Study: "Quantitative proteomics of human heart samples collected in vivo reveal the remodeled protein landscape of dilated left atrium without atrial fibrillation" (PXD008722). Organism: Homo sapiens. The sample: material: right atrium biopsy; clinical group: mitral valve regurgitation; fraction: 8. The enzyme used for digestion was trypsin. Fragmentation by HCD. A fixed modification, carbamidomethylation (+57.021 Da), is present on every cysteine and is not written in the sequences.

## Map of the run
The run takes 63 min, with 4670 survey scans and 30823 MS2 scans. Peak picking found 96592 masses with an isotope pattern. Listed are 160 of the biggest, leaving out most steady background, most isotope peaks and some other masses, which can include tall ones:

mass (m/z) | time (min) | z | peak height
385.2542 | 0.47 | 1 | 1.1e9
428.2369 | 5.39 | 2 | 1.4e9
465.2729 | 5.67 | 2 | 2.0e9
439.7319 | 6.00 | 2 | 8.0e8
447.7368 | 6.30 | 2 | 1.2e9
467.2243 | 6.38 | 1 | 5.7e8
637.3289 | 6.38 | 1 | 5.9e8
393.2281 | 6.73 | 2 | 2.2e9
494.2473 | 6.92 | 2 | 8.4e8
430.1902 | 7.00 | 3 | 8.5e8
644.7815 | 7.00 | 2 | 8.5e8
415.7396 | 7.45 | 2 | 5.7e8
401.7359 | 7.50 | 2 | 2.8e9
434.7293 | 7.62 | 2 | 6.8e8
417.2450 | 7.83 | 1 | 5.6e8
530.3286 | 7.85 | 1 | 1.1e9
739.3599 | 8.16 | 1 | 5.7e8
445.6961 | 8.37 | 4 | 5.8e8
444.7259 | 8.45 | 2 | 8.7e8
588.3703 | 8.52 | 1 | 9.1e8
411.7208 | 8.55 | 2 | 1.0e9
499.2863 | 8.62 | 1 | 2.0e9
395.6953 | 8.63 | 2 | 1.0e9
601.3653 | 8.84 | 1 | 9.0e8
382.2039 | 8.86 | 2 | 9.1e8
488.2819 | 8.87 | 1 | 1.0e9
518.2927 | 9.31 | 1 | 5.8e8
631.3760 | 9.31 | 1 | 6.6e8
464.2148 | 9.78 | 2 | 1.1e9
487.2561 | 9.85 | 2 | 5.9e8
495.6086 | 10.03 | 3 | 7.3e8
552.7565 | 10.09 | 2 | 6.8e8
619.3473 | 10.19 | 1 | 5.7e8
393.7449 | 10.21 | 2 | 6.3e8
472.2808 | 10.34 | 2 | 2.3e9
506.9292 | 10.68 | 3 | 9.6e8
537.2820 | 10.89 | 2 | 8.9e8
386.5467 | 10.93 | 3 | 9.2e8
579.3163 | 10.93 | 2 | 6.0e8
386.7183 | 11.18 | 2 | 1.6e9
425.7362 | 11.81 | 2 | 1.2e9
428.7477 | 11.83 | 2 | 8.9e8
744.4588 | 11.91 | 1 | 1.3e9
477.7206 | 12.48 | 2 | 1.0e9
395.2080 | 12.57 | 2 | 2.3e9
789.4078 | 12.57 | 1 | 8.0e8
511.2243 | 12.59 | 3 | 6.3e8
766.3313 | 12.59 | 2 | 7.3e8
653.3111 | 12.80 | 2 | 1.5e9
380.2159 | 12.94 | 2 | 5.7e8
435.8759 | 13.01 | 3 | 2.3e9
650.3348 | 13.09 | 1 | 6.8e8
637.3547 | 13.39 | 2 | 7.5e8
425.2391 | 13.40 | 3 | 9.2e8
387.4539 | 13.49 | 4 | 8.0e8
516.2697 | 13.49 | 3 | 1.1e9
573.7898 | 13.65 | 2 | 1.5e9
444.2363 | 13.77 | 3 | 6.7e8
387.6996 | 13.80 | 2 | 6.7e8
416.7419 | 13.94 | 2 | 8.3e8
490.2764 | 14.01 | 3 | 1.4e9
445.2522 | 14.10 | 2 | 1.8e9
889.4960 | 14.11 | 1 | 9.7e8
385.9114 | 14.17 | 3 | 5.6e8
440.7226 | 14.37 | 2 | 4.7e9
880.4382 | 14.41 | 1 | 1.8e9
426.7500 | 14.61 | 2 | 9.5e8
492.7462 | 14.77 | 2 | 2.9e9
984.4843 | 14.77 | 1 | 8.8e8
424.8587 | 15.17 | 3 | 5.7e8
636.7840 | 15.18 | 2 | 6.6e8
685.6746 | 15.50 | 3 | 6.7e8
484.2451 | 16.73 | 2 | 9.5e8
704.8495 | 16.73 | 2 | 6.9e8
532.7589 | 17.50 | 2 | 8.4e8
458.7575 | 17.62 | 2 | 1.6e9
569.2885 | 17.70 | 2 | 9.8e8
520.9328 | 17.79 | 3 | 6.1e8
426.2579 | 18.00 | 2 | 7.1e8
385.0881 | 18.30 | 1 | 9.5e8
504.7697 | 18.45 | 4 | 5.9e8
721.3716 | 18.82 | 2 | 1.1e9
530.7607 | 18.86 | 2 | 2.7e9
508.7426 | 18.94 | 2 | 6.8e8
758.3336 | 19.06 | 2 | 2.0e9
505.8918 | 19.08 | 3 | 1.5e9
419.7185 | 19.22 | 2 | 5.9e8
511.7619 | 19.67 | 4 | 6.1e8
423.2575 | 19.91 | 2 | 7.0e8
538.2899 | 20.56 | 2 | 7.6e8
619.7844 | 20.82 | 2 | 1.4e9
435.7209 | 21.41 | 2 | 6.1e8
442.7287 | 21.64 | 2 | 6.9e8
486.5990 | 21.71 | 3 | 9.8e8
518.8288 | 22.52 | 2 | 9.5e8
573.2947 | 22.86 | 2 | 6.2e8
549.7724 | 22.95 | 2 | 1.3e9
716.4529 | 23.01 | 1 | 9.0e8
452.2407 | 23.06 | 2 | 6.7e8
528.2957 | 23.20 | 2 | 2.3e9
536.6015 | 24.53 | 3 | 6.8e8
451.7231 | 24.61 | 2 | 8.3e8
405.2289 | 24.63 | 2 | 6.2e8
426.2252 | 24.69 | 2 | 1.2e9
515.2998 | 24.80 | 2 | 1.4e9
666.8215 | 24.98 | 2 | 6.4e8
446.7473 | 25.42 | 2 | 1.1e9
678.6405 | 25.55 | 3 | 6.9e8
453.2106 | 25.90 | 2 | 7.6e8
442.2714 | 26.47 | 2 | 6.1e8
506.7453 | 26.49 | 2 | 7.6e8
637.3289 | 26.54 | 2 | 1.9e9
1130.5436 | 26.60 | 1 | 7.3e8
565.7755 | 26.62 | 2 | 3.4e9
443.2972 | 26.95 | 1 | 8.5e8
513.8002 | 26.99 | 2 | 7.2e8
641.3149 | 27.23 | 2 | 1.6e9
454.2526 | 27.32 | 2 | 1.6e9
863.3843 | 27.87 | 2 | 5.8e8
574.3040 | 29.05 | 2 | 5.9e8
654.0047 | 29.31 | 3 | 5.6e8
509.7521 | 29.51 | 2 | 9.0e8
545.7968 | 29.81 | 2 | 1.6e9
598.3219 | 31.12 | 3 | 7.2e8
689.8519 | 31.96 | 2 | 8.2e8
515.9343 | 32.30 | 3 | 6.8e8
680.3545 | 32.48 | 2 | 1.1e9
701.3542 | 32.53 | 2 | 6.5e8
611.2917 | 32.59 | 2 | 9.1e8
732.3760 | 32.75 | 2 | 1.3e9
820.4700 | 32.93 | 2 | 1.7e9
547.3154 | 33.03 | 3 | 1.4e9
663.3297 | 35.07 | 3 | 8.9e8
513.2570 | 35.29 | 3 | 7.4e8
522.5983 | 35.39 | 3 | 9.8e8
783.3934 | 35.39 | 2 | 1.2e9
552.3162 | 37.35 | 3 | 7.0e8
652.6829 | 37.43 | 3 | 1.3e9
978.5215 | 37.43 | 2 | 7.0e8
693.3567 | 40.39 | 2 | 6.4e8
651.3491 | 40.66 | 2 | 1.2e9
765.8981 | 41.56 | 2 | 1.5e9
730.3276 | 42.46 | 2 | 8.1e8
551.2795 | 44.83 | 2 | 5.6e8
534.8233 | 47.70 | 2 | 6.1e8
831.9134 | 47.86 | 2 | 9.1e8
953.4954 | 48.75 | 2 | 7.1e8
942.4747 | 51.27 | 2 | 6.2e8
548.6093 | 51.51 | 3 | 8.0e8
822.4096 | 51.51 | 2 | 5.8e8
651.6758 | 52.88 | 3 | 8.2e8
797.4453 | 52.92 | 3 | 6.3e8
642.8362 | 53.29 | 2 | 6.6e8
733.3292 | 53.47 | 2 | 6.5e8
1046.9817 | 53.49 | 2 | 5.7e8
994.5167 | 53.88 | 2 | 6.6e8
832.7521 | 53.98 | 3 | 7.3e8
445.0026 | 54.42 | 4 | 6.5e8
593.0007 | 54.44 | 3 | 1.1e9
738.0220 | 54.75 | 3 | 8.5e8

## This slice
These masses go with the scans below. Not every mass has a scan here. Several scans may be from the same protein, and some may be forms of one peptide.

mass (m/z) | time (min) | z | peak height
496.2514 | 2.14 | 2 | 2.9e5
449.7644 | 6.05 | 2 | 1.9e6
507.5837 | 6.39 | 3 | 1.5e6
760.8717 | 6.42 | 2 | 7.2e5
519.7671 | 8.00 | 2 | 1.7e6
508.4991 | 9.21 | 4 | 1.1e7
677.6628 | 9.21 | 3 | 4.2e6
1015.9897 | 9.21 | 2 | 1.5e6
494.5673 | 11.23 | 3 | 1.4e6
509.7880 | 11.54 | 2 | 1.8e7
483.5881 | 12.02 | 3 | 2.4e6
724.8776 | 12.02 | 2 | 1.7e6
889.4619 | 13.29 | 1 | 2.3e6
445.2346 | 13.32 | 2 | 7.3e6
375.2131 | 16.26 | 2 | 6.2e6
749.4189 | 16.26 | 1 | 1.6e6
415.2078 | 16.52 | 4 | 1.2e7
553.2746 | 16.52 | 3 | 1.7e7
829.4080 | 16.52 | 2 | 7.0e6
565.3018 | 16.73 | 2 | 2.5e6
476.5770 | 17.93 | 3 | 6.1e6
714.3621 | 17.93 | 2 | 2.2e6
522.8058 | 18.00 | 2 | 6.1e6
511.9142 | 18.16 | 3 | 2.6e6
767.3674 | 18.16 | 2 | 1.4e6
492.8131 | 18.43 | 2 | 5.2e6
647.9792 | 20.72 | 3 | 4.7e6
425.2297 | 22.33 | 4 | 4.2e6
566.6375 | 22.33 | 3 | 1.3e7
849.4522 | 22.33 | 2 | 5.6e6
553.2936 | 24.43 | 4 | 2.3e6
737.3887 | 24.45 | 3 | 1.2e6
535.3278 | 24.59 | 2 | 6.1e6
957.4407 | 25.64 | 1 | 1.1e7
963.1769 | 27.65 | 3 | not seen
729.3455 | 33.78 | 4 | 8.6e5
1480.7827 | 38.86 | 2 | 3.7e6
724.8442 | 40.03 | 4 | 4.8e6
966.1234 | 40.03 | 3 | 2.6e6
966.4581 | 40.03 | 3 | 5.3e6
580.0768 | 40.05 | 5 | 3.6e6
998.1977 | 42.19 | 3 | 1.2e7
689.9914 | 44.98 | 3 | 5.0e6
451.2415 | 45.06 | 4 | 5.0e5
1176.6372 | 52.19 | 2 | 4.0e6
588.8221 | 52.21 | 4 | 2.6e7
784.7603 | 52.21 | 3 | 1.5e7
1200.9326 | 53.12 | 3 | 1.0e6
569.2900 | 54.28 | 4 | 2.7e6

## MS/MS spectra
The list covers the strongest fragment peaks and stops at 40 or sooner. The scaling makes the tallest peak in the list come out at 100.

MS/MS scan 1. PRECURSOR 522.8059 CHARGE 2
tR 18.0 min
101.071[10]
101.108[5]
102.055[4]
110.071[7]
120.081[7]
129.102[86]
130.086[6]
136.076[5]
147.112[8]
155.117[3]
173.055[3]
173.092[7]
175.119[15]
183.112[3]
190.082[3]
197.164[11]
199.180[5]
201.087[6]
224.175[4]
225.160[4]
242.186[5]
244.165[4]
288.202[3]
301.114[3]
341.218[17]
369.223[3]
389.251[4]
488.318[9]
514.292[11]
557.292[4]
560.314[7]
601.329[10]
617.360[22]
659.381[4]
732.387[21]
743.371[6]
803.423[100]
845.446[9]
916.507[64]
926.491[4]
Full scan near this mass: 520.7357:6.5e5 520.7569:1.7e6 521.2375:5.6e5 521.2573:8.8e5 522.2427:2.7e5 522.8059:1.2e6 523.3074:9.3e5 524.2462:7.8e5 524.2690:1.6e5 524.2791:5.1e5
Best match: KLADEVITR
ID confidence: 0.99
Protein: Isoform 3 of DDB1- and CUL4-associated factor 6 (DCAF6, Q58WW2-3) (or a close relative)
Interpreted peaks: 101.108: a1; 102.055: immonium E; 175.119: y1; 224.175: b2-H2O; 225.160: b2-NH3; 242.186: b2; 389.251: y3; 488.318: y4; 514.292: parent-NH3++; 557.292: b5; 617.360: y5; 732.387: y6; 803.423: y7; 916.507: y8

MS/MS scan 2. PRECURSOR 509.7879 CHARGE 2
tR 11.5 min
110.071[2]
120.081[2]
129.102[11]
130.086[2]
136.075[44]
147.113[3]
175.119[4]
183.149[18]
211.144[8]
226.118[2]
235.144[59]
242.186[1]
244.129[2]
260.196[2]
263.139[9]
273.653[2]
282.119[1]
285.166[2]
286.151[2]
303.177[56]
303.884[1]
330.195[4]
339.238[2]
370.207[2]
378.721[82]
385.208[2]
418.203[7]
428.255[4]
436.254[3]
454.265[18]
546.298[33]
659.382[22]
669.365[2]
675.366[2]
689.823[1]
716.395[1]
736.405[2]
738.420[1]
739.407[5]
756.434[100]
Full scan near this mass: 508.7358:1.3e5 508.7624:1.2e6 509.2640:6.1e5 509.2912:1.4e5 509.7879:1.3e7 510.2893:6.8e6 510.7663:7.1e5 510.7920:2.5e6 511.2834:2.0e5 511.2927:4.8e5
Best match: YVPLKDQR
ID confidence: 0.99
Protein: Phosphorylase b kinase regulatory subunit beta (PHKB, Q93100)
Interpreted peaks: 136.075: immonium Y; 175.119: y1; 183.149: internal PL-CO; 211.144: internal PL; 235.144: a2; 242.186: internal LK; 244.129: internal KD; 263.139: b2; 273.653: y4++; 285.166: y2-H2O; 286.151: y2-NH3; 303.177: y2; 330.195: y5++; 339.238: internal PLK; 370.207: y6-NH3++; 378.721: y6++; 418.203: y3; 428.255: y7++; 454.265: internal PLKD; 546.298: y4; 659.382: y5; 716.395: b6; 738.420: y6-H2O; 739.407: y6-NH3; 756.434: y6

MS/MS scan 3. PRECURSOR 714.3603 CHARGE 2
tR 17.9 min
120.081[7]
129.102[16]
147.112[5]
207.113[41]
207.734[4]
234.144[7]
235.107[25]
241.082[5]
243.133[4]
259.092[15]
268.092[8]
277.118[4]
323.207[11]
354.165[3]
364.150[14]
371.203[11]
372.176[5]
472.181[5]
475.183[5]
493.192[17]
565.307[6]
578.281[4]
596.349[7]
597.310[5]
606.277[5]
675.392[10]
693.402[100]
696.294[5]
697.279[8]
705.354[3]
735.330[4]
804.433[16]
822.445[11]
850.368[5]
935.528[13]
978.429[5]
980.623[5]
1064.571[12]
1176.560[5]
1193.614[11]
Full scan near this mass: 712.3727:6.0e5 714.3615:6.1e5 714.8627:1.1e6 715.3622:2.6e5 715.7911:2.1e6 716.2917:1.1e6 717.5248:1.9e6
Best match: SFEELEPPKHSK
ID confidence: 0.99
Protein: Phosphorylase b kinase regulatory subunit beta (PHKB, Q93100)
Interpreted peaks: 120.081: immonium F; 129.102: y1-H2O; 147.112: y1; 207.113: a2; 234.144: y2; 235.107: b2; 241.082: internal EE-H2O; 243.133: internal EL; 259.092: internal EE; 277.118: internal FE; 323.207: internal PPK; 354.165: internal EEL-H2O; 364.150: b3; 371.203: y3; 372.176: internal EEL; 475.183: b4-H2O; 493.192: b4; 578.281: a5; 596.349: y5; 597.310: y10++; 606.277: b5; 675.392: y6-H2O; 693.402: y6; 705.354: parent-H2O++; 804.433: y7-H2O; 822.445: y7; 935.528: y8; 1064.571: y9; 1176.560: b10-H2O; 1193.614: y10

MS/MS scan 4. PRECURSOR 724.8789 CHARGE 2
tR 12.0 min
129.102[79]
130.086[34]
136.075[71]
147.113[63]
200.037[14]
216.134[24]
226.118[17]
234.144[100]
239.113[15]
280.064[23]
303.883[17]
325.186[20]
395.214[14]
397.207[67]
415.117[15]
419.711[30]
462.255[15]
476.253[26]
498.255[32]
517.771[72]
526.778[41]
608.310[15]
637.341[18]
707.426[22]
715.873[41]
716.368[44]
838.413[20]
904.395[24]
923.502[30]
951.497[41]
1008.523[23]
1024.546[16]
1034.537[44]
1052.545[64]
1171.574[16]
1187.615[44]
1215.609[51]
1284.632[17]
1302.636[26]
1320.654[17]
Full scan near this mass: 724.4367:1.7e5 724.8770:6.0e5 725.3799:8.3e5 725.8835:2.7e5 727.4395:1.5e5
Best match: THRIENSLTYSK
ID confidence: 0.99
Protein: ELMO domain-containing protein 2 (ELMOD2, Q8IZ81)
Interpreted peaks: 129.102: y1-H2O; 130.086: y1-NH3; 136.075: immonium Y; 147.113: y1; 216.134: y2-H2O; 234.144: y2; 239.113: b2; 395.214: b3; 397.207: y3; 419.711: b7++; 476.253: b8++; 498.255: y4; 517.771: b9-H2O++; 526.778: b9++; 608.310: b10++; 637.341: b5; 715.873: parent-H2O++; 716.368: parent-NH3++; 838.413: b7; 923.502: a8; 951.497: b8; 1024.546: a9; 1034.537: b9-H2O; 1052.545: b9; 1187.615: a10; 1215.609: b10; 1284.632: b11-H2O; 1302.636: b11

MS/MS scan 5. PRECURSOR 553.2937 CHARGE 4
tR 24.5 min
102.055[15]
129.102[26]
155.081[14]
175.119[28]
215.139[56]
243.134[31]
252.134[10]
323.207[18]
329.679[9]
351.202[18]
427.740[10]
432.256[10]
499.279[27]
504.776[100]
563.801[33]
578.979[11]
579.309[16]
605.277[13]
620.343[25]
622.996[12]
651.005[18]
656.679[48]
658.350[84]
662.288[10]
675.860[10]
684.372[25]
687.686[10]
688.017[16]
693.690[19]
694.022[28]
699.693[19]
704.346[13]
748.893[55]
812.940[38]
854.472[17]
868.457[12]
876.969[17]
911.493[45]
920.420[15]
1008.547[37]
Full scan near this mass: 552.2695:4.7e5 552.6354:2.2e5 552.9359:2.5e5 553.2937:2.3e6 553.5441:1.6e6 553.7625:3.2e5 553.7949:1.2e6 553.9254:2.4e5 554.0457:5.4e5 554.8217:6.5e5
Best match: LETNQKEQIESLTEVHRR
ID confidence: 0.99
Protein: Golgin subfamily A member 4 (GOLGA4, Q13439)
Interpreted peaks: 102.055: immonium E; 175.119: y1; 215.139: a2; 243.134: b2; 499.279: y8++; 563.801: y9++; 620.343: y10++; 622.996: y15+++; 656.679: y16+++; 675.860: y11-NH3++; 684.372: y11++; 699.693: y17+++; 748.893: y12++; 812.940: y13++; 868.457: y14-NH3++; 876.969: y14++

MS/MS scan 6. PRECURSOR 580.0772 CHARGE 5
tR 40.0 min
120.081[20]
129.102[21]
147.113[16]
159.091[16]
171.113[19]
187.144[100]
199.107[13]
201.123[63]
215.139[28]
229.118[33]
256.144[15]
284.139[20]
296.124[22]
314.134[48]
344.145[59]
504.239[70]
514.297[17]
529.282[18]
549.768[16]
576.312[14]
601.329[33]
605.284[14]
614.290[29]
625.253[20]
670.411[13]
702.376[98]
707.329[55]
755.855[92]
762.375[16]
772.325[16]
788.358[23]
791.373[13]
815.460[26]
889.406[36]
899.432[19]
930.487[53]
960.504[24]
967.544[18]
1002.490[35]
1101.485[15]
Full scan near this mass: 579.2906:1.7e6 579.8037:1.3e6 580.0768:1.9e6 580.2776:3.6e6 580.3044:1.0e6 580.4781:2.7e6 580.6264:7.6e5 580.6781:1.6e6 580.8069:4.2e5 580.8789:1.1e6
Best match: TIDNMGKEIPTDAPWEAQHADKWDK
ID confidence: 0.99
Protein: Amine oxidase [flavin-containing] A (MAOA, P21397)
Interpreted peaks: 129.102: y1-H2O; 147.113: y1; 159.091: immonium W; 171.113: internal PT-CO; 187.144: a2; 199.107: internal PT; 201.123: internal ID-CO; 215.139: b2; 229.118: internal ID; 256.144: internal PW-CO; 284.139: internal PW; 296.124: internal PTD-H2O; 314.134: internal PTD; 504.239: y12+++; 549.768: y9++; 576.312: y4; 605.284: y10-H2O++; 614.290: y10++; 707.329: y11++; 755.855: y12++; 762.375: y6; 791.373: y13++; 889.406: b8; 899.432: y7; 1002.490: b9

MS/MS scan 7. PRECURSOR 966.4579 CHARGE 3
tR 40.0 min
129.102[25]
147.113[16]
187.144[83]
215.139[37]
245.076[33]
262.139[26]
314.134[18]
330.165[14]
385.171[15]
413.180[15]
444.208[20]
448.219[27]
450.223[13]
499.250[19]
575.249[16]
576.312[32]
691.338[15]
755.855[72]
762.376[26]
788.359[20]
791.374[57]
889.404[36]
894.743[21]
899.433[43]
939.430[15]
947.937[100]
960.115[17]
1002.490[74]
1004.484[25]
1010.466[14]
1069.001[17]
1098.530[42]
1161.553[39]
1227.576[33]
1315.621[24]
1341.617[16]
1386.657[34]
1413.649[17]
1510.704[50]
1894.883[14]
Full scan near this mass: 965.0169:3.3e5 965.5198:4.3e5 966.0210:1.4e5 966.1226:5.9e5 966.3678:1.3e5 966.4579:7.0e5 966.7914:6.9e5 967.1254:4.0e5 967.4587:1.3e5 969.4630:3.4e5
Best match: TIDNMGKEIPTDAPWEAQHADKWDK with an M+1 precursor
ID confidence: 0.99
Protein: Amine oxidase [flavin-containing] A (MAOA, P21397)
Interpreted peaks: 129.102: y1-H2O; 147.113: y1; 187.144: a2; 215.139: b2; 262.139: y2; 314.134: internal PTD; 330.165: b3; 385.171: internal PTDA; 413.180: internal PWE; 444.208: b4; 448.219: y3; 450.223: y7++; 575.249: b5; 576.312: y4; 691.338: y5; 755.855: y12++; 762.376: y6; 791.374: y13++; 889.404: b8; 894.743: y23+++; 899.433: y7; 939.430: y16-NH3++; 947.937: y16++; 960.115: parent-H2O+++; 1002.490: b9; 1004.484: y17++; 1010.466: y8-NH3; 1069.001: y18++; 1098.530: y9; 1161.553: y20++; 1227.576: y10; 1315.621: b12; 1341.617: y23++; 1386.657: b13; 1413.649: y11; 1510.704: y12; 1894.883: y16

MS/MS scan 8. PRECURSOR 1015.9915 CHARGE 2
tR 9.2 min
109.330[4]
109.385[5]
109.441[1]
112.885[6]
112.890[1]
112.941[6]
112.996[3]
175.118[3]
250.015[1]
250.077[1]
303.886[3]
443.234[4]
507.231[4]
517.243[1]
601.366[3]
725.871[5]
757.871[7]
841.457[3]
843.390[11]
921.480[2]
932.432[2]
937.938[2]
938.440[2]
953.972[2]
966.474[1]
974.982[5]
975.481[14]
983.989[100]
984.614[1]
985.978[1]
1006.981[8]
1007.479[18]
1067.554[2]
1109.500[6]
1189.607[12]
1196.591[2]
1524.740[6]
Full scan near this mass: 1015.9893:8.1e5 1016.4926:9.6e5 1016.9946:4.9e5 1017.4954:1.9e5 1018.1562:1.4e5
Best match: MKQEPVKPEEGRDM[Oxidation]ANR
ID confidence: 0.90
Protein: Transforming protein RhoA (RHOA, P61586)
Interpreted peaks: 175.118: y1; 443.234: y4-CH4SO; 507.231: y4; 517.243: b4; 725.871: y13-CH4SO++; 757.871: y13++; 841.457: b7; 921.480: b8-NH3; 983.989: parent-CH4SO++; 1006.981: parent-H2O++; 1007.479: parent-NH3++; 1067.554: b9; 1196.591: b10; 1524.740: b13

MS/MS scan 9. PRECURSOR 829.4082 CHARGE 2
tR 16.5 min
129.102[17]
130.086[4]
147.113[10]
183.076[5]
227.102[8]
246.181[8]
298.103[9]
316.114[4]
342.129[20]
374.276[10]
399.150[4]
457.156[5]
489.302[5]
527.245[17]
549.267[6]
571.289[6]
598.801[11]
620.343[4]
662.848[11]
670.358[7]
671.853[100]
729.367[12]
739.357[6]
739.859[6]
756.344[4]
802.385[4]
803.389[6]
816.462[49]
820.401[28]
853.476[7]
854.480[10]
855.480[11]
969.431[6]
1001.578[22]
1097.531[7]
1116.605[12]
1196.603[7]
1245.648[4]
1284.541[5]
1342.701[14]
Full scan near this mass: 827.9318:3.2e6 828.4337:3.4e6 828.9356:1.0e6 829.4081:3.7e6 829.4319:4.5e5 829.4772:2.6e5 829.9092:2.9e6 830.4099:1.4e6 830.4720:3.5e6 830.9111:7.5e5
Best match: EADPEDGKPVMDKVK
ID confidence: 0.99
Protein: Calpastatin (CAST, P20810)
Interpreted peaks: 129.102: y1-H2O; 130.086: y1-NH3; 147.113: y1; 183.076: b2-H2O; 227.102: internal PE; 246.181: y2; 298.103: b3-H2O; 316.114: b3; 342.129: internal DPE; 374.276: y3; 399.150: internal PEDG; 457.156: internal DPED; 489.302: y4; 527.245: internal PEDGK; 571.289: internal PVMDK; 620.343: y5; 662.848: y12-H2O++; 670.358: internal PVMDKV; 671.853: y12++; 729.367: y13++; 816.462: y7; 820.401: parent-H2O++; 1001.578: y9; 1116.605: y10; 1245.648: y11; 1284.541: b12; 1342.701: y12

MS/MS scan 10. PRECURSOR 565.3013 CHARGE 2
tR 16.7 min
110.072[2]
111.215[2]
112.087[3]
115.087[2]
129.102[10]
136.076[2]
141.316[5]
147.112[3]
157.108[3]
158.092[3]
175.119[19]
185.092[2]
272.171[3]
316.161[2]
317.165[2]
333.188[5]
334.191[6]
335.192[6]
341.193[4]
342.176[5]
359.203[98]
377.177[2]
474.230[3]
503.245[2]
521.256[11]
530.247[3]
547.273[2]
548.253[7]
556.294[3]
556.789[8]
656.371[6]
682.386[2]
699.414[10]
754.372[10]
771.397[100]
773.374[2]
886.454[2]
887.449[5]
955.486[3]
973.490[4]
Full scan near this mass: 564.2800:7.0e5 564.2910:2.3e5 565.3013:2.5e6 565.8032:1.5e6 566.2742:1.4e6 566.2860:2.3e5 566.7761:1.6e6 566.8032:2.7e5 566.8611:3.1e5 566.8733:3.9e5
Best match: RSLGLEDPSR
ID confidence: 0.99
Protein: Isoform 3 of DDB1- and CUL4-associated factor 6 (DCAF6, Q58WW2-3) (or a close relative)
Interpreted peaks: 112.087: immonium R-NH3; 157.108: y1-H2O; 158.092: y1-NH3; 175.119: y1; 185.092: internal PS; 341.193: y3-H2O; 342.176: y3-NH3; 359.203: y3; 474.230: y4; 556.294: parent-H2O++; 556.789: parent-NH3++; 656.371: b6; 754.372: b7-NH3; 771.397: b7; 773.374: y7; 886.454: y8; 955.486: b9; 973.490: y9

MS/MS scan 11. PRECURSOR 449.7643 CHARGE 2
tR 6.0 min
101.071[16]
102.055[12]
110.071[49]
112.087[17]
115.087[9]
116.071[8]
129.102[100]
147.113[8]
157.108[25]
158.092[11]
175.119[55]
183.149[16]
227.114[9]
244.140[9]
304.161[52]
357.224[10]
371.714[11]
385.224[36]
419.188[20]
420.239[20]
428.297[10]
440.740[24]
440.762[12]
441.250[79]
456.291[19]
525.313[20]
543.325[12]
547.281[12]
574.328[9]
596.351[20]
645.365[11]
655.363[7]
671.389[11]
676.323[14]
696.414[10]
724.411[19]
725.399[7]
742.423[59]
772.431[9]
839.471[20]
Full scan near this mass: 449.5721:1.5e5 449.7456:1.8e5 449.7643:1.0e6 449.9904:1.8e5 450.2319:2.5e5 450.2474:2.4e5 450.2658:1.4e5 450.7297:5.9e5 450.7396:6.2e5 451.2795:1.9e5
Best match: RPASLAQR
ID confidence: 0.99
Protein: GTP-binding protein REM 1 (REM1, O75628)
Interpreted peaks: 101.071: immonium Q; 112.087: immonium R-NH3; 157.108: y1-H2O; 158.092: y1-NH3; 175.119: y1; 371.714: y7++; 440.762: parent-H2O++; 441.250: parent-NH3++; 525.313: b5; 574.328: y5; 596.351: b6; 645.365: y6; 696.414: a7; 724.411: b7; 725.399: y7-NH3; 742.423: y7

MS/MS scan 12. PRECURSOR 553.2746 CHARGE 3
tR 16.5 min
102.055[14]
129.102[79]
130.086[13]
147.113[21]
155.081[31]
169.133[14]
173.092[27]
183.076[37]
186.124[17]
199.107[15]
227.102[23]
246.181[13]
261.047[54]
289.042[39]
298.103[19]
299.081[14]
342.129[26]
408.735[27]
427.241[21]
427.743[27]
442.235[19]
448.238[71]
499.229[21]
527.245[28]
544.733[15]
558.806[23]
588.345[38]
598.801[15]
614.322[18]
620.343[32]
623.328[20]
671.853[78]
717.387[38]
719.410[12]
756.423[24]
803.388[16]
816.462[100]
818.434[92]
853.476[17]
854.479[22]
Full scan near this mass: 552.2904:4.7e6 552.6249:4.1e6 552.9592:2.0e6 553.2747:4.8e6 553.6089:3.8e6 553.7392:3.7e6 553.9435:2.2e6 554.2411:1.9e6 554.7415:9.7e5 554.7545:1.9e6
Same neutral mass as scan 9, in a different charge state and at about the same time. The peaks in common include that scan's y1, y2, y5, y7 and y12++.
Best match: EADPEDGKPVMDKVK
ID confidence: 0.99
Protein: Calpastatin (CAST, P20810)
Interpreted peaks: 102.055: a1; 129.102: y1-H2O; 130.086: y1-NH3; 147.113: y1; 173.092: a2; 183.076: b2-H2O; 246.181: y2; 298.103: b3-H2O; 342.129: internal DPE; 408.735: y7++; 448.238: y12+++; 527.245: internal PEDGK; 558.806: y10++; 614.322: y11-H2O++; 620.343: y5; 623.328: y11++; 671.853: y12++; 719.410: y6; 816.462: y7

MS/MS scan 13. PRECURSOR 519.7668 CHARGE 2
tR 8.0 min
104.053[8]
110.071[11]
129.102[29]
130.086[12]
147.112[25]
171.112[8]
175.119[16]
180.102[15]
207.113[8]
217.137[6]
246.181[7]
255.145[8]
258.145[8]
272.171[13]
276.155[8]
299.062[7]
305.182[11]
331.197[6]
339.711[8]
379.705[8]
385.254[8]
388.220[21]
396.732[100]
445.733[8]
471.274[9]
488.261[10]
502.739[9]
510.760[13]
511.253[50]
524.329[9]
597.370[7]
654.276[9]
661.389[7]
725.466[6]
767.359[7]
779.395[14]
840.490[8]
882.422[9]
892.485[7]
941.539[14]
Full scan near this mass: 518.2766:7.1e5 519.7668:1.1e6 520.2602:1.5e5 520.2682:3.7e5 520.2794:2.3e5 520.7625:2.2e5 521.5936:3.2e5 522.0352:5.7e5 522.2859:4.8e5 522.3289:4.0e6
Best match: MDNHRIPR
ID confidence: 0.99
Protein: Peroxisomal acyl-coenzyme A oxidase 1 (ACOX1, Q15067)
Interpreted peaks: 104.053: immonium M; 110.071: immonium H; 175.119: y1; 255.145: y2-NH3; 272.171: y2; 331.197: y5-NH3++; 339.711: y5++; 385.254: y3; 388.220: y6-NH3++; 396.732: y6++; 445.733: y7-NH3++; 510.760: parent-H2O++; 511.253: parent-NH3++; 524.329: y4-NH3; 654.276: b5; 661.389: y5-NH3; 767.359: b6

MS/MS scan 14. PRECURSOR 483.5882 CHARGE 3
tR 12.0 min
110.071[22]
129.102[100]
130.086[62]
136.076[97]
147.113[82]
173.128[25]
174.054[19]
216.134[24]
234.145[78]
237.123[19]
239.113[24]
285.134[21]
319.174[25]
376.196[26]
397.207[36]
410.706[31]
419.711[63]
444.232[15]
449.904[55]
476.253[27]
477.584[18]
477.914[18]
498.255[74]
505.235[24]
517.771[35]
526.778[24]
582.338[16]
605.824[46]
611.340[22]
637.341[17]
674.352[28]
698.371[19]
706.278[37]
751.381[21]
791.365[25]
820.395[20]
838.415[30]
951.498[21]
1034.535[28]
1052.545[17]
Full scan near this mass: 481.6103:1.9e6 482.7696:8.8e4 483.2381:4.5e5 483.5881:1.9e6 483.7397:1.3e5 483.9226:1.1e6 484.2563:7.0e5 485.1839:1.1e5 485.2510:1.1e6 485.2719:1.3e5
The same neutral mass as scan 4, at another charge and at about the same time. Recurring here: scan 4's b8, b8++, b9, b9++, y1, y2, y3 and y4.
Best match: THRIENSLTYSK
ID confidence: 0.99
Protein: ELMO domain-containing protein 2 (ELMOD2, Q8IZ81)
Interpreted peaks: 110.071: immonium H; 129.102: y1-H2O; 130.086: y1-NH3; 136.076: immonium Y; 147.113: y1; 216.134: y2-H2O; 234.145: y2; 239.113: b2; 319.174: b5++; 376.196: b6++; 397.207: y3; 410.706: b7-H2O++; 419.711: b7++; 449.904: y11+++; 476.253: b8++; 477.584: parent-H2O+++; 477.914: parent-NH3+++; 498.255: y4; 517.771: b9-H2O++; 526.778: b9++; 605.824: y10++; 611.340: y5; 637.341: b5; 674.352: y11++; 698.371: y6; 751.381: b6; 838.415: b7; 951.498: b8; 1034.535: b9-H2O; 1052.545: b9

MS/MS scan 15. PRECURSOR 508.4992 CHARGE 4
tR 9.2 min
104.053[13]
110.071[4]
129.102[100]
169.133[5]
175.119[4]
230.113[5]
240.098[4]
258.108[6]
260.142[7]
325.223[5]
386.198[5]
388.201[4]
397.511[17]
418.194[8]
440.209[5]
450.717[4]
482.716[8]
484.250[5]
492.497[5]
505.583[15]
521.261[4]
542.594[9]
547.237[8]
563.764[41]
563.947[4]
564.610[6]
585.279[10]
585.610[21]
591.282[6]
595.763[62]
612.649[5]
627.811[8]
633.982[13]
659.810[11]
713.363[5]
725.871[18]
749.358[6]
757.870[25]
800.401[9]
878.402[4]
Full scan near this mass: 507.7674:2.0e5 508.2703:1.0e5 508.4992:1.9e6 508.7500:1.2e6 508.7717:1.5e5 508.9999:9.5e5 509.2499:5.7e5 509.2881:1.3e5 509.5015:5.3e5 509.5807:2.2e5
Best match: MKQEPVKPEEGRDM[Oxidation]ANR
ID confidence: 0.99
Protein: Transforming protein RhoA (RHOA, P61586)
Interpreted peaks: 104.053: immonium M; 175.119: y1; 230.113: internal QE-CO; 240.098: internal QE-H2O; 258.108: internal QE; 260.142: b2; 325.223: internal PVK; 386.198: y7-CH4SO++; 388.201: b3; 397.511: y10+++; 418.194: y7++; 440.209: y11+++; 450.717: y8-CH4SO++; 482.716: y8++; 492.497: parent-CH4SO++++; 505.583: y13+++; 547.237: y9++; 563.764: y10-CH4SO++; 591.282: y15+++; 595.763: y10++; 627.811: y11-CH4SO++; 633.982: y16+++; 659.810: y11++; 713.363: b6; 725.871: y13-CH4SO++; 749.358: y13-NH3++; 757.870: y13++

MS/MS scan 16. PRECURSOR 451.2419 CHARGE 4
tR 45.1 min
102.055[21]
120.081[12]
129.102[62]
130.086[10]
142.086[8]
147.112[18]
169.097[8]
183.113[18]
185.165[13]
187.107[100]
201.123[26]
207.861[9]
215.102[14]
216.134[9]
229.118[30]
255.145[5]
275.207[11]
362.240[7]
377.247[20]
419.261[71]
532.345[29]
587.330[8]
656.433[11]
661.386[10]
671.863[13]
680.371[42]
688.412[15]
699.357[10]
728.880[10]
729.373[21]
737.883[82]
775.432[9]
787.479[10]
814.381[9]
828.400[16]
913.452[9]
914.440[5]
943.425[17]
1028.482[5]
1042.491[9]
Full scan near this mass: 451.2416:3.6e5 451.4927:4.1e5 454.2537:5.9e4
Best match: LDVDWRELNELGSKK
ID confidence: 0.99
Protein: Complement C2 (C2, P06681)
Interpreted peaks: 102.055: immonium E; 129.102: y1-H2O; 130.086: y1-NH3; 147.112: y1; 187.107: internal DV-CO; 201.123: a2; 215.102: internal DV; 216.134: internal SK; 229.118: b2; 275.207: y2; 362.240: y3; 419.261: y4; 532.345: y5; 587.330: y10++; 661.386: y6; 671.863: y11-NH3++; 680.371: y11++; 728.880: y12-H2O++; 729.373: y12-NH3++; 737.883: y12++; 775.432: y7; 914.440: b7

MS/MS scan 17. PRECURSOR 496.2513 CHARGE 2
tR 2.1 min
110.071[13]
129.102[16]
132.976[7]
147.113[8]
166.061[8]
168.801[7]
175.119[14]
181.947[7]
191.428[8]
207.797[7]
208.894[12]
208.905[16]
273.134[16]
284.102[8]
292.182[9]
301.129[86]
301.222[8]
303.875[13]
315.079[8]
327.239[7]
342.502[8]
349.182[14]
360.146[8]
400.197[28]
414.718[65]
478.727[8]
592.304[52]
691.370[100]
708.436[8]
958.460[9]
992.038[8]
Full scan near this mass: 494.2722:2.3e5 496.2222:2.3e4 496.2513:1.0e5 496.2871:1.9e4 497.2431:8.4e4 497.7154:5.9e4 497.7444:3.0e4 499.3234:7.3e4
Best match: YHVKDSSR
ID confidence: 0.98
Protein: Eukaryotic translation initiation factor 3 subunit D (EIF3D, O15371)
Interpreted peaks: 110.071: immonium H; 175.119: y1; 273.134: a2; 301.129: b2; 349.182: y3; 400.197: b3; 414.718: y7++; 592.304: y5; 691.370: y6

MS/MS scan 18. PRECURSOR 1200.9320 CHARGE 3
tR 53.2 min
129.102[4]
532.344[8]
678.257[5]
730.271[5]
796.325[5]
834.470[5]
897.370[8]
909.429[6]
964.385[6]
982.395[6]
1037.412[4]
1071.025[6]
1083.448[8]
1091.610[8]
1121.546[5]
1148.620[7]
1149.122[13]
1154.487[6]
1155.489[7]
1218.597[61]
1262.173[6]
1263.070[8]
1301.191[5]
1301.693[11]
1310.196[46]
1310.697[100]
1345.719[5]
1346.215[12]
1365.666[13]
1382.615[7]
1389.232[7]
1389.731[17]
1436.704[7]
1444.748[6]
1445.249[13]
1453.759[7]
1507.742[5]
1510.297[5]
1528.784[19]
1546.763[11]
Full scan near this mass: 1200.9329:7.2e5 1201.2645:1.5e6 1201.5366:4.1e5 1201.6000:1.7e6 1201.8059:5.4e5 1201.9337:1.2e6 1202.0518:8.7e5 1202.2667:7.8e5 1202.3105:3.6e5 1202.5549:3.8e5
Best match: TSM[Oxidation]CSIQSAPPEPATLKGTVPDDAVEALADSLGKK
ID confidence: 0.60
Could also be: something else (prob. 0.40)
Protein: Calpastatin (CAST, P20810), if the peptide is right
Interpreted peaks: 129.102: y1-H2O; 532.344: y5; 678.257: b6-H2O; 964.385: b9-H2O; 982.395: b9; 1148.620: y23++; 1149.122: y23++ isotope; 1301.191: y26-H2O++; 1301.693: y26-NH3++; 1310.196: y26++; 1310.697: y26++ isotope; 1345.719: y27++; 1346.215: y27++ isotope; 1389.232: y28++; 1389.731: y28++ isotope; 1444.748: y29-NH3++; 1445.249: y29-NH3++ isotope; 1528.784: y15

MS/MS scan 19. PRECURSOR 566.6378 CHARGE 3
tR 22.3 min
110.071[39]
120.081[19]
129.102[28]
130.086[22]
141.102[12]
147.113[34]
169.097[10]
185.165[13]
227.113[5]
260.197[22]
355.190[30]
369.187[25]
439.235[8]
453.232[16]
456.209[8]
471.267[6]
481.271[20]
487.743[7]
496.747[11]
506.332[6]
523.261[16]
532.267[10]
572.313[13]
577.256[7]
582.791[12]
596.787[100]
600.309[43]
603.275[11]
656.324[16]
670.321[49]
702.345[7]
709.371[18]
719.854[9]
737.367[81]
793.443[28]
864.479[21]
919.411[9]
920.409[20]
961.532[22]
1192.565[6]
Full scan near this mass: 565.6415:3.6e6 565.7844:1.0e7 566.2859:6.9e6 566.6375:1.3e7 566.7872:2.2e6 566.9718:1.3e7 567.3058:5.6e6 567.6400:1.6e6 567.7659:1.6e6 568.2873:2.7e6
Best match: SRVQEHPASAEFVLK
ID confidence: 0.99
Protein: Ubiquinone biosynthesis O-methyltransferase, mitochondrial (COQ3, Q9NZJ6)
Interpreted peaks: 110.071: immonium H; 120.081: immonium F; 129.102: y1-H2O; 130.086: y1-NH3; 141.102: internal PA-CO; 147.113: y1; 169.097: internal PA; 227.113: b2-NH3; 260.197: y2; 369.187: b6++; 453.232: b8++; 456.209: internal PASAE; 471.267: b4; 481.271: y9++; 487.743: b9-H2O++; 496.747: b9++; 506.332: y4; 523.261: b10-H2O++; 532.267: b10++; 572.313: a5; 596.787: b11++; 600.309: b5; 603.275: internal PASAEF; 670.321: b12++; 709.371: a6; 719.854: b13++; 737.367: b6; 793.443: y7; 864.479: y8; 961.532: y9; 1192.565: b11

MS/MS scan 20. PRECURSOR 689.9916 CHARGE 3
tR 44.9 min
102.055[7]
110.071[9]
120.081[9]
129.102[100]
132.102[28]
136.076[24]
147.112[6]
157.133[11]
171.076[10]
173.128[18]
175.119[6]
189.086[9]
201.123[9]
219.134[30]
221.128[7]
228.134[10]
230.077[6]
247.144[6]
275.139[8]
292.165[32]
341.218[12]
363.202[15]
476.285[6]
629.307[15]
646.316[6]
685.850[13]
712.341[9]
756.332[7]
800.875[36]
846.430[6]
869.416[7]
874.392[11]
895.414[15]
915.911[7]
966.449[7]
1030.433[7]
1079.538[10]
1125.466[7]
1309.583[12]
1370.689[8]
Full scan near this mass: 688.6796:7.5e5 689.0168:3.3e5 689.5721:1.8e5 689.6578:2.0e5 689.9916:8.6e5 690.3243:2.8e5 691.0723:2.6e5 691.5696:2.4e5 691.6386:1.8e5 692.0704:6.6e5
Best match: HFIEQGIN[Deamidated]VCLCQSYAK
ID confidence: 0.45
Could also be: something else (prob. 0.55)
Protein: Aspartate aminotransferase, mitochondrial (GOT2, P00505), if the peptide is right
Interpreted peaks: 102.055: immonium E; 110.071: immonium H; 120.081: immonium F; 129.102: y1-H2O; 136.076: immonium Y; 147.112: y1; 201.123: y2-NH3; 363.202: y3-H2O; 712.341: b6; 756.332: y6; 869.416: y7

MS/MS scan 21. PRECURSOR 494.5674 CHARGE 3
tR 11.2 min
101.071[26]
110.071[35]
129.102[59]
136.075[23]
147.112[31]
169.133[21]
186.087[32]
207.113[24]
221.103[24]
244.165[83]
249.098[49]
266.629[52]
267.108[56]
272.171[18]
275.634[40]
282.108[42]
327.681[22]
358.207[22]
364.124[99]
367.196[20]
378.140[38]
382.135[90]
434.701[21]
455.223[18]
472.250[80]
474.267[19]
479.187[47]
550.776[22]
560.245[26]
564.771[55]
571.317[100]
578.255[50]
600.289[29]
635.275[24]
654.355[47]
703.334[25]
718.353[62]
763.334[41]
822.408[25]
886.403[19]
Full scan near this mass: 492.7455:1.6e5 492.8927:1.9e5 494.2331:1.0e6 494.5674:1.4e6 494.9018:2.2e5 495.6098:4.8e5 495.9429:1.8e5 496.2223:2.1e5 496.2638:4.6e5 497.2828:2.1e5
Best match: unidentified

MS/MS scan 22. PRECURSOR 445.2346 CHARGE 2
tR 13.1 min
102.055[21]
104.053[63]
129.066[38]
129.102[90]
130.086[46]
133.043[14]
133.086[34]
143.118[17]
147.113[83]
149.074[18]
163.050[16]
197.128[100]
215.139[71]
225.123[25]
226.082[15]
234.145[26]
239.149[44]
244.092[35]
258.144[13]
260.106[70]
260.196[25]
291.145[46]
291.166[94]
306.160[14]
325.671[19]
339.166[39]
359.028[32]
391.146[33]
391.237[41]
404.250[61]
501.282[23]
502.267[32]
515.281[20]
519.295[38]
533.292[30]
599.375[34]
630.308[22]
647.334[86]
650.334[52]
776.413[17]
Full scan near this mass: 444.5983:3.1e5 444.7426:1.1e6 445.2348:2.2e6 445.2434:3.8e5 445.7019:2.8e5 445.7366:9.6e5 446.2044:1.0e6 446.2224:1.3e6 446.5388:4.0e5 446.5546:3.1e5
Best match: ELNELGSK
ID confidence: 0.99
Protein: Complement C2 (C2, P06681)
Interpreted peaks: 102.055: a1; 129.102: y1-H2O; 130.086: y1-NH3; 147.113: y1; 215.139: a2; 225.123: b2-H2O; 234.145: y2; 258.144: y5-H2O++; 291.166: y3; 339.166: b3-H2O; 404.250: y4; 515.281: y5-H2O; 533.292: y5; 630.308: y6-NH3; 647.334: y6

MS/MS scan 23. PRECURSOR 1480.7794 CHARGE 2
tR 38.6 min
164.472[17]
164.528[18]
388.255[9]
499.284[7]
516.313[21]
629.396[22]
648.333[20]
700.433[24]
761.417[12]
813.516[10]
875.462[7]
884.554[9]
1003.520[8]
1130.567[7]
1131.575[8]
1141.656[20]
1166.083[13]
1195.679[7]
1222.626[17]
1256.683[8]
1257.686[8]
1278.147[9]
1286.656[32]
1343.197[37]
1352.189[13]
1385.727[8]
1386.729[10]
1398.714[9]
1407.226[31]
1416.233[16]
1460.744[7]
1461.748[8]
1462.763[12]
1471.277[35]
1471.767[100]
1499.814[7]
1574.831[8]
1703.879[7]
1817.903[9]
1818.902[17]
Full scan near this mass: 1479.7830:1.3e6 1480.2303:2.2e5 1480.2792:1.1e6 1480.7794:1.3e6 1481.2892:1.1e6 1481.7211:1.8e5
Best match: not identified

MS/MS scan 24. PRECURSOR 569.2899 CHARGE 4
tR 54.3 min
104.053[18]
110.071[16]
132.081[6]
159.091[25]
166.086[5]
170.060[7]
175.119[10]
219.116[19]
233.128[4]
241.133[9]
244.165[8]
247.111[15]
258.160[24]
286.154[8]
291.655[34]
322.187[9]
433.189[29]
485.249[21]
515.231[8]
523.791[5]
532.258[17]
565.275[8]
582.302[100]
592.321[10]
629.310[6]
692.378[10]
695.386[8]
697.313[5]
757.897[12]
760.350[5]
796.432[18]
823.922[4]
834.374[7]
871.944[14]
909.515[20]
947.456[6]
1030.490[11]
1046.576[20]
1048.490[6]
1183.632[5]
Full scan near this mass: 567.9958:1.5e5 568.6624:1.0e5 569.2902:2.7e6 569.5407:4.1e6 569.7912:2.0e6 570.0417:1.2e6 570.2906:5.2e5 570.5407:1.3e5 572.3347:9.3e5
Best match: WVM[Oxidation]VPMMSLHHLTIPYFR
ID confidence: 0.99
Protein: Alpha-1-antichymotrypsin (SERPINA3, P01011)
Interpreted peaks: 104.053: immonium M; 110.071: immonium H; 159.091: immonium W; 175.119: y1; 219.116: internal VM[Oxidation]-CO; 247.111: internal VM[Oxidation]; 258.160: a2; 286.154: b2; 291.655: y4++; 322.187: y2; 433.189: b3; 485.249: y3; 523.791: y8++; 532.258: b4; 565.275: y4-NH3; 582.302: y4; 592.321: y9++; 629.310: b5; 692.378: y11++; 695.386: y5; 697.313: internal PMMSLH; 757.897: y12++; 760.350: b6; 796.432: y6; 871.944: y14++; 909.515: y7; 1046.576: y8; 1183.632: y9

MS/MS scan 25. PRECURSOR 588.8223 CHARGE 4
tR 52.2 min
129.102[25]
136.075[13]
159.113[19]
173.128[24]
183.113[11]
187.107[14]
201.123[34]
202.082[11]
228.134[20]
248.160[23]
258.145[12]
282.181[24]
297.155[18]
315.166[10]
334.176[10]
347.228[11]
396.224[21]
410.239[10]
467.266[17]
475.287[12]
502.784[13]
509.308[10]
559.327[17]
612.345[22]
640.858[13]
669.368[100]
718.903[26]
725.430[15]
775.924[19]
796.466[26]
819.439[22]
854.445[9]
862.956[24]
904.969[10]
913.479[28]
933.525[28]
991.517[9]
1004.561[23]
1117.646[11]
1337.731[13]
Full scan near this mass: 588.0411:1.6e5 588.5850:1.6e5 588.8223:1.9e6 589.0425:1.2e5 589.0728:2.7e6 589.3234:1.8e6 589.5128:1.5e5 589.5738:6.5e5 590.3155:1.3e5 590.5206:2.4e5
Best match: ISVAGVTSSNVGYLAHAIHQVTK
ID confidence: 0.99
Protein: Aspartate aminotransferase, mitochondrial (GOT2, P00505)
Interpreted peaks: 129.102: y1-H2O; 136.075: immonium Y; 159.113: internal SV-CO; 173.128: a2; 183.113: b2-H2O; 187.107: internal SV; 201.123: b2; 202.082: internal SN; 228.134: internal QV; 248.160: y2; 258.145: internal SVA; 282.181: b3-H2O; 315.166: internal SVAG; 334.176: internal GYL; 347.228: y3; 410.239: b5-H2O; 467.266: y8++; 475.287: y4; 502.784: y9++; 509.308: b6-H2O; 559.327: y10++; 612.345: y5; 640.858: y11++; 669.368: y12++; 718.903: y13++; 725.430: y6; 775.924: y14++; 796.466: y7; 819.439: y15++; 854.445: y16-NH3++; 862.956: y16++; 904.969: y17-NH3++; 913.479: y17++; 933.525: y8; 991.517: y19++; 1004.561: y9; 1117.646: y10; 1337.731: y12

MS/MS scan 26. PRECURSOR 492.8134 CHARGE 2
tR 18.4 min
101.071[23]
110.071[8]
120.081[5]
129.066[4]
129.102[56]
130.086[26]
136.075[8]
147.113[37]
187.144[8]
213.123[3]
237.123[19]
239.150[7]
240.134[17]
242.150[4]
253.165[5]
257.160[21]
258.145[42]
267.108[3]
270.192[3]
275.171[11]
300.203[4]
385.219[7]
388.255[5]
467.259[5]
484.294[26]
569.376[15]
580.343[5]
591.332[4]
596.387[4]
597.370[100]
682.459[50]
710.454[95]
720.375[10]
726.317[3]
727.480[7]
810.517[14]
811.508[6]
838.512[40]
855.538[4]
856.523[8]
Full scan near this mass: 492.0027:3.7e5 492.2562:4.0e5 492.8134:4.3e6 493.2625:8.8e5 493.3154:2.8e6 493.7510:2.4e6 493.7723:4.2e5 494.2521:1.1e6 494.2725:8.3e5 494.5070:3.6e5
Best match: IRDVLIQK
ID confidence: 0.99
Protein: Protein IMPACT (IMPACT, Q9P2X3)
Interpreted peaks: 101.071: immonium Q; 129.102: y1-H2O; 130.086: y1-NH3; 147.113: y1; 242.150: internal IQ; 253.165: b2-NH3; 257.160: y2-H2O; 258.145: y2-NH3; 270.192: b2; 275.171: y2; 385.219: b3; 388.255: y3; 467.259: b4-NH3; 569.376: a5; 580.343: b5-NH3; 597.370: b5; 682.459: a6; 710.454: b6; 810.517: a7; 838.512: b7

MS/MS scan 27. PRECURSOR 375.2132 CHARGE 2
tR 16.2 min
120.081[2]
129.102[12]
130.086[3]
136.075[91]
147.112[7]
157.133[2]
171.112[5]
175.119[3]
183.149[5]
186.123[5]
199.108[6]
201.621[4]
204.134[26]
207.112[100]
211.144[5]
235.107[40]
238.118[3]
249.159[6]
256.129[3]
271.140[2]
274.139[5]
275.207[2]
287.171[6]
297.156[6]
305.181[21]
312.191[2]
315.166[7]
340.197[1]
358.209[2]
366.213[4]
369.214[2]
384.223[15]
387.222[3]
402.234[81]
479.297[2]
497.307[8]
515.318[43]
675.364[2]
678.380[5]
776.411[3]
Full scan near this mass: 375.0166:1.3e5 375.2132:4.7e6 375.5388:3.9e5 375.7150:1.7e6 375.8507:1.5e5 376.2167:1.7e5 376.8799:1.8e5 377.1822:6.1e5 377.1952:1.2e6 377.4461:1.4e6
Best match: AYLPTGK
ID confidence: 0.99
Protein: Ubiquitin-like-conjugating enzyme ATG3 (ATG3, Q9NT62)
Interpreted peaks: 129.102: y1-H2O; 130.086: y1-NH3; 136.075: immonium Y; 147.112: y1; 171.112: internal PT-CO; 183.149: internal LP-CO; 186.123: y2-H2O; 199.108: internal PT; 201.621: y4++; 204.134: y2; 207.112: a2; 211.144: internal LP; 235.107: b2; 238.118: internal PTG-H2O; 249.159: y5-H2O++; 256.129: internal PTG; 287.171: y3-H2O; 305.181: y3; 312.191: internal LPT; 369.214: internal LPTG; 384.223: y4-H2O; 402.234: y4; 497.307: y5-H2O; 515.318: y5; 678.380: y6

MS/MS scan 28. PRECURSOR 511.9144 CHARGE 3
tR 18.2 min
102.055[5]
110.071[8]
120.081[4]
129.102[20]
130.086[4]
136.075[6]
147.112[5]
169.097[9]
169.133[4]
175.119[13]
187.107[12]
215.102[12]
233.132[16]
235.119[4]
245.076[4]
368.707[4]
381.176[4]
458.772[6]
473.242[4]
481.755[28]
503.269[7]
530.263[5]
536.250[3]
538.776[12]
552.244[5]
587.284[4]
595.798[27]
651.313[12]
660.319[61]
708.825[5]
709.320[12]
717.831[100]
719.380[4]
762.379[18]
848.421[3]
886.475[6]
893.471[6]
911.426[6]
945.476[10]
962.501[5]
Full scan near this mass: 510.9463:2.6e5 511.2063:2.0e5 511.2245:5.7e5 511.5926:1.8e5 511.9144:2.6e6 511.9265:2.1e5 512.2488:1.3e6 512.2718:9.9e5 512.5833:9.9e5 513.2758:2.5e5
Best match: VDENNPEYLRER
ID confidence: 0.99
Protein: Alpha-adducin (ADD1, P35611)
Interpreted peaks: 102.055: immonium E; 136.075: immonium Y; 175.119: y1; 187.107: a2; 215.102: b2; 245.076: internal DE; 368.707: y5++; 473.242: y7-NH3++; 481.755: y7++; 530.263: y8-NH3++; 538.776: y8++; 587.284: y9-NH3++; 595.798: y9++; 651.313: y10-H2O++; 660.319: y10++; 708.825: y11-H2O++; 709.320: y11-NH3++; 717.831: y11++; 719.380: y5-NH3; 848.421: y6-NH3; 945.476: y7-NH3; 962.501: y7

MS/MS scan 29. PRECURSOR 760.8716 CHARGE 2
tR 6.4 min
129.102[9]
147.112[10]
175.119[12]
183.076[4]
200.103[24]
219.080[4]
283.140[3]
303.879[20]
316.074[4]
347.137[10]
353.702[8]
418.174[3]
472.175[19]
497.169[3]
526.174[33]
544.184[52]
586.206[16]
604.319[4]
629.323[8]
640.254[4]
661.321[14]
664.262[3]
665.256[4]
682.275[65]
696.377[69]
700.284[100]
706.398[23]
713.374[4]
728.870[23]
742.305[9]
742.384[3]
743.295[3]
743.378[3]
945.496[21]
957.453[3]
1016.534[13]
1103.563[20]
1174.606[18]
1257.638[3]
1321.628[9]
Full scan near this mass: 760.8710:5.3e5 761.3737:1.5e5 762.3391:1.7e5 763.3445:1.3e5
Best match: AQM[Oxidation]ASAGQGKEEAVK
ID confidence: 0.90
Protein: Myosin-14 (MYH14, Q7Z406)
Interpreted peaks: 129.102: y1-H2O; 147.112: y1; 183.076: b2-NH3; 200.103: b2; 283.140: b3-CH4SO; 347.137: b3; 418.174: b4; 629.323: y13-CH4SO++; 661.321: y13++; 728.870: parent-CH4SO++; 945.496: y9; 1016.534: y10; 1103.563: y11; 1174.606: y12; 1257.638: y13-CH4SO; 1321.628: y13

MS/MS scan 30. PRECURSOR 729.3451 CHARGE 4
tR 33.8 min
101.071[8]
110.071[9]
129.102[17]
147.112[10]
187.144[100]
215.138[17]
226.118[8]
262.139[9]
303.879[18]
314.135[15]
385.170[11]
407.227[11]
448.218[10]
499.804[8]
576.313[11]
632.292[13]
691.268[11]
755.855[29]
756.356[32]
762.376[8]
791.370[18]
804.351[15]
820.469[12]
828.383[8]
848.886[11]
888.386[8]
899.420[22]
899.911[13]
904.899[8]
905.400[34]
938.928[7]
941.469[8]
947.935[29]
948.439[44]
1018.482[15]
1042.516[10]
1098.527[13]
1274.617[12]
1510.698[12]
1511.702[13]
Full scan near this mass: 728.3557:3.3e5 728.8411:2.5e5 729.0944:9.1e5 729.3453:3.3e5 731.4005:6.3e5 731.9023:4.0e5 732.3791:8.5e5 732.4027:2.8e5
Best match: TIDNM[Oxidation]GKEIPTDAPWEAQHADKWDK with an M+2 precursor
ID confidence: 0.99
Protein: Amine oxidase [flavin-containing] A (MAOA, P21397)
Interpreted peaks: 101.071: immonium Q; 110.071: immonium H; 129.102: y1-H2O; 147.112: y1; 187.144: a2; 215.138: b2; 262.139: y2; 314.135: internal PTD; 385.170: internal PTDA; 448.218: y3; 576.313: y4; 632.292: y16+++; 755.855: y12++; 756.356: y12++ isotope; 762.376: y6; 791.370: y13++; 848.886: y14++; 905.400: b8; 938.928: y16-H2O++; 947.935: y16++; 948.439: y16++ isotope; 1018.482: b9; 1098.527: y9; 1510.698: y12; 1511.702: y12 isotope

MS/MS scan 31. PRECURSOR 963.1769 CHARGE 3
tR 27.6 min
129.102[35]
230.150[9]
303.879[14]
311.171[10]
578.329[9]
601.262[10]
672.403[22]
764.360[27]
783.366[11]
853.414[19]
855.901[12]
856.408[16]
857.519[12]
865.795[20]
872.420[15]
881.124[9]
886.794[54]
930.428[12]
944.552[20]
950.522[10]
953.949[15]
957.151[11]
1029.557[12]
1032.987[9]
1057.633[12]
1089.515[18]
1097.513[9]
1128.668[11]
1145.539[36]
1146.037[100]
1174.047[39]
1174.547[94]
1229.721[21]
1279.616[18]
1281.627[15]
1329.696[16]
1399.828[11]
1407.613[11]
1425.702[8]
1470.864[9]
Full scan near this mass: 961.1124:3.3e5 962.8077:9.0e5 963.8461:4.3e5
Best match: TKPQDM[Oxidation]ISAGGESVAGITAISGKPGDKKK
ID confidence: 0.90
Protein: Calpastatin (CAST, P20810)
Interpreted peaks: 129.102: y1-H2O; 230.150: b2; 601.262: internal PQDM[Oxidation]I; 672.403: y6; 764.360: b16-H2O++; 857.519: y8; 886.794: y27+++; 944.552: y9; 950.522: y20++; 1029.557: y22++; 1057.633: y10; 1128.668: y11; 1229.721: y12; 1329.696: y27++; 1399.828: y14; 1470.864: y15

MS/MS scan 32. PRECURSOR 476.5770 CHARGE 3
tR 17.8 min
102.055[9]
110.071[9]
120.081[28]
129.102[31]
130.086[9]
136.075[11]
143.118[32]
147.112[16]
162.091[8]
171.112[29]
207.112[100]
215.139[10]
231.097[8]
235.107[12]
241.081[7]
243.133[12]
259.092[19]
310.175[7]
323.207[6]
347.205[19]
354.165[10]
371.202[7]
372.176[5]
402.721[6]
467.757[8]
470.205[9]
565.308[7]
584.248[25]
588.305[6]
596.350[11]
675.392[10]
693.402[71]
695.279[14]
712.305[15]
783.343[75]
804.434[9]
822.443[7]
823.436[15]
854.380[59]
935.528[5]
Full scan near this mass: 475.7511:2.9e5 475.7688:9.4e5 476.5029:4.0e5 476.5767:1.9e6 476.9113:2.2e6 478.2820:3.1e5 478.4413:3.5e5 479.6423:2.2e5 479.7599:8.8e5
The same neutral mass as scan 3, at another charge and at about the same time. Shared peaks include that scan's b2, y1, y3, y5, y6, y7 and y8.
Best match: SFEELEPPKHSK
ID confidence: 0.99
Protein: Phosphorylase b kinase regulatory subunit beta (PHKB, Q93100)
Interpreted peaks: 102.055: immonium E; 110.071: immonium H; 120.081: immonium F; 129.102: y1-H2O; 130.086: y1-NH3; 147.112: y1; 207.112: a2; 215.139: internal EL-CO; 231.097: internal EE-CO; 235.107: b2; 241.081: internal EE-H2O; 243.133: internal EL; 259.092: internal EE; 323.207: internal PPK; 347.205: y6++; 354.165: internal EEL-H2O; 371.202: y3; 372.176: internal EEL; 402.721: y7-H2O++; 588.305: y10-H2O++; 596.350: y5; 675.392: y6-H2O; 693.402: y6; 804.434: y7-H2O; 822.443: y7; 935.528: y8

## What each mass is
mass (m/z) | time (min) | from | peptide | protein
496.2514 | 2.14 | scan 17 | YHVKDSSR | EIF3D
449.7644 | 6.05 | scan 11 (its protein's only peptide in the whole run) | RPASLAQR | REM1 (rests on one peptide)
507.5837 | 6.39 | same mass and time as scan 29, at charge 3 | AQM[Oxidation]ASAGQGKEEAVK | MYH14
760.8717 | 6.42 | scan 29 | AQM[Oxidation]ASAGQGKEEAVK | MYH14
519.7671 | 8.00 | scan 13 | MDNHRIPR | ACOX1
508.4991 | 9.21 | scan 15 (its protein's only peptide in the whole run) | MKQEPVKPEEGRDM[Oxidation]ANR | RHOA (rests on one peptide)
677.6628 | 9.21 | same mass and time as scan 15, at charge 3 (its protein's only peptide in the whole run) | MKQEPVKPEEGRDM[Oxidation]ANR | RHOA (rests on one peptide)
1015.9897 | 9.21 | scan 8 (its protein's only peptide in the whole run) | MKQEPVKPEEGRDM[Oxidation]ANR | RHOA (rests on one peptide)
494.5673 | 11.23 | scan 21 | unknown | -
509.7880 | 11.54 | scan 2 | YVPLKDQR | PHKB
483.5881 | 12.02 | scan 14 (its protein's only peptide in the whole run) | THRIENSLTYSK | ELMOD2 (rests on one peptide)
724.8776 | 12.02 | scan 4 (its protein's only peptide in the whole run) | THRIENSLTYSK | ELMOD2 (rests on one peptide)
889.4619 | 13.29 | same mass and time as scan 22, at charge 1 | ELNELGSK | C2
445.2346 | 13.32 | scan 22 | ELNELGSK | C2
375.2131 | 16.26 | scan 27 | AYLPTGK | ATG3
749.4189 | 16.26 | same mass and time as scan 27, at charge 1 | AYLPTGK | ATG3
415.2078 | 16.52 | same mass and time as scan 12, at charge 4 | EADPEDGKPVMDKVK | CAST
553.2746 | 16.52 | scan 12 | EADPEDGKPVMDKVK | CAST
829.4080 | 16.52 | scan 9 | EADPEDGKPVMDKVK | CAST
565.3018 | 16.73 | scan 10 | RSLGLEDPSR | DCAF6 (or a close relative)
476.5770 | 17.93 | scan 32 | SFEELEPPKHSK | PHKB
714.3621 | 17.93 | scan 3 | SFEELEPPKHSK | PHKB
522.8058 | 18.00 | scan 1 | KLADEVITR | DCAF6 (or a close relative)
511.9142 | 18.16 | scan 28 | VDENNPEYLRER | ADD1
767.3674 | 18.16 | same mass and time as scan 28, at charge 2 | VDENNPEYLRER | ADD1
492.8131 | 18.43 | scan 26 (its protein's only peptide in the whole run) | IRDVLIQK | IMPACT (rests on one peptide)
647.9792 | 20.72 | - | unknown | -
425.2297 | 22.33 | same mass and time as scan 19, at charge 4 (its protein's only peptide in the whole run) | SRVQEHPASAEFVLK | COQ3 (rests on one peptide)
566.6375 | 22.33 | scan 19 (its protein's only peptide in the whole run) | SRVQEHPASAEFVLK | COQ3 (rests on one peptide)
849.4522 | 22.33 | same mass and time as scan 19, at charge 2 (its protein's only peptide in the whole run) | SRVQEHPASAEFVLK | COQ3 (rests on one peptide)
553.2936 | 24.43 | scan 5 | LETNQKEQIESLTEVHRR | GOLGA4
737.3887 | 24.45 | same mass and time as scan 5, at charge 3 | LETNQKEQIESLTEVHRR | GOLGA4
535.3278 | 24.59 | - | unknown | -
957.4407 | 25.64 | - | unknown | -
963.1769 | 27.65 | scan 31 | TKPQDM[Oxidation]ISAGGESVAGITAISGKPGDKKK | CAST
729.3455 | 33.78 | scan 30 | TIDNM[Oxidation]GKEIPTDAPWEAQHADKWDK with an M+2 precursor | MAOA
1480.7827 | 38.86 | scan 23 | unknown | -
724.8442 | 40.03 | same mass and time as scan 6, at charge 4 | TIDNMGKEIPTDAPWEAQHADKWDK | MAOA
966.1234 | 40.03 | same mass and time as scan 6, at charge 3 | TIDNMGKEIPTDAPWEAQHADKWDK | MAOA
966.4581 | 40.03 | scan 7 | TIDNMGKEIPTDAPWEAQHADKWDK with an M+1 precursor | MAOA
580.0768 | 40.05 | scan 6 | TIDNMGKEIPTDAPWEAQHADKWDK | MAOA
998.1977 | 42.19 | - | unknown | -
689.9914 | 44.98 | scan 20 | HFIEQGIN[Deamidated]VCLCQSYAK (only a guess) | GOT2, if the peptide is right
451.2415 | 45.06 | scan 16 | LDVDWRELNELGSKK | C2
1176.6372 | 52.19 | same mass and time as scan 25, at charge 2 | ISVAGVTSSNVGYLAHAIHQVTK | GOT2
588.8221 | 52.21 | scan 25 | ISVAGVTSSNVGYLAHAIHQVTK | GOT2
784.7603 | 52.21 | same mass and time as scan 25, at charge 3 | ISVAGVTSSNVGYLAHAIHQVTK | GOT2
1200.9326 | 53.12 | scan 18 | TSM[Oxidation]CSIQSAPPEPATLKGTVPDDAVEALADSLGKK (uncertain) | CAST, if the peptide is right
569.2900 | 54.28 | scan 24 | WVM[Oxidation]VPMMSLHHLTIPYFR | SERPINA3

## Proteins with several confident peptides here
- Scans 1 and 10: 2 peptides of Isoform 3 of DDB1- and CUL4-associated factor 6 (DCAF6, Q58WW2-3). These scans cover residues 17-26 and 891-899 of its 951 residues. Each could also come from a close relative.
- Scans 2, 3 and 32: 2 peptides of Phosphorylase b kinase regulatory subunit beta (PHKB, Q93100). These scans cover residues 470-477 and 684-695 of its 1093 residues.
- Scans 9, 12 and 31: 2 peptides of Calpastatin (CAST, P20810). These scans cover residues 101-129 and 445-459 of its 708 residues. Scan 18 may belong here too.
- Scans 16 and 22: 2 peptides of Complement C2 (C2, P06681). These scans cover residues 416-430 of its 752 residues.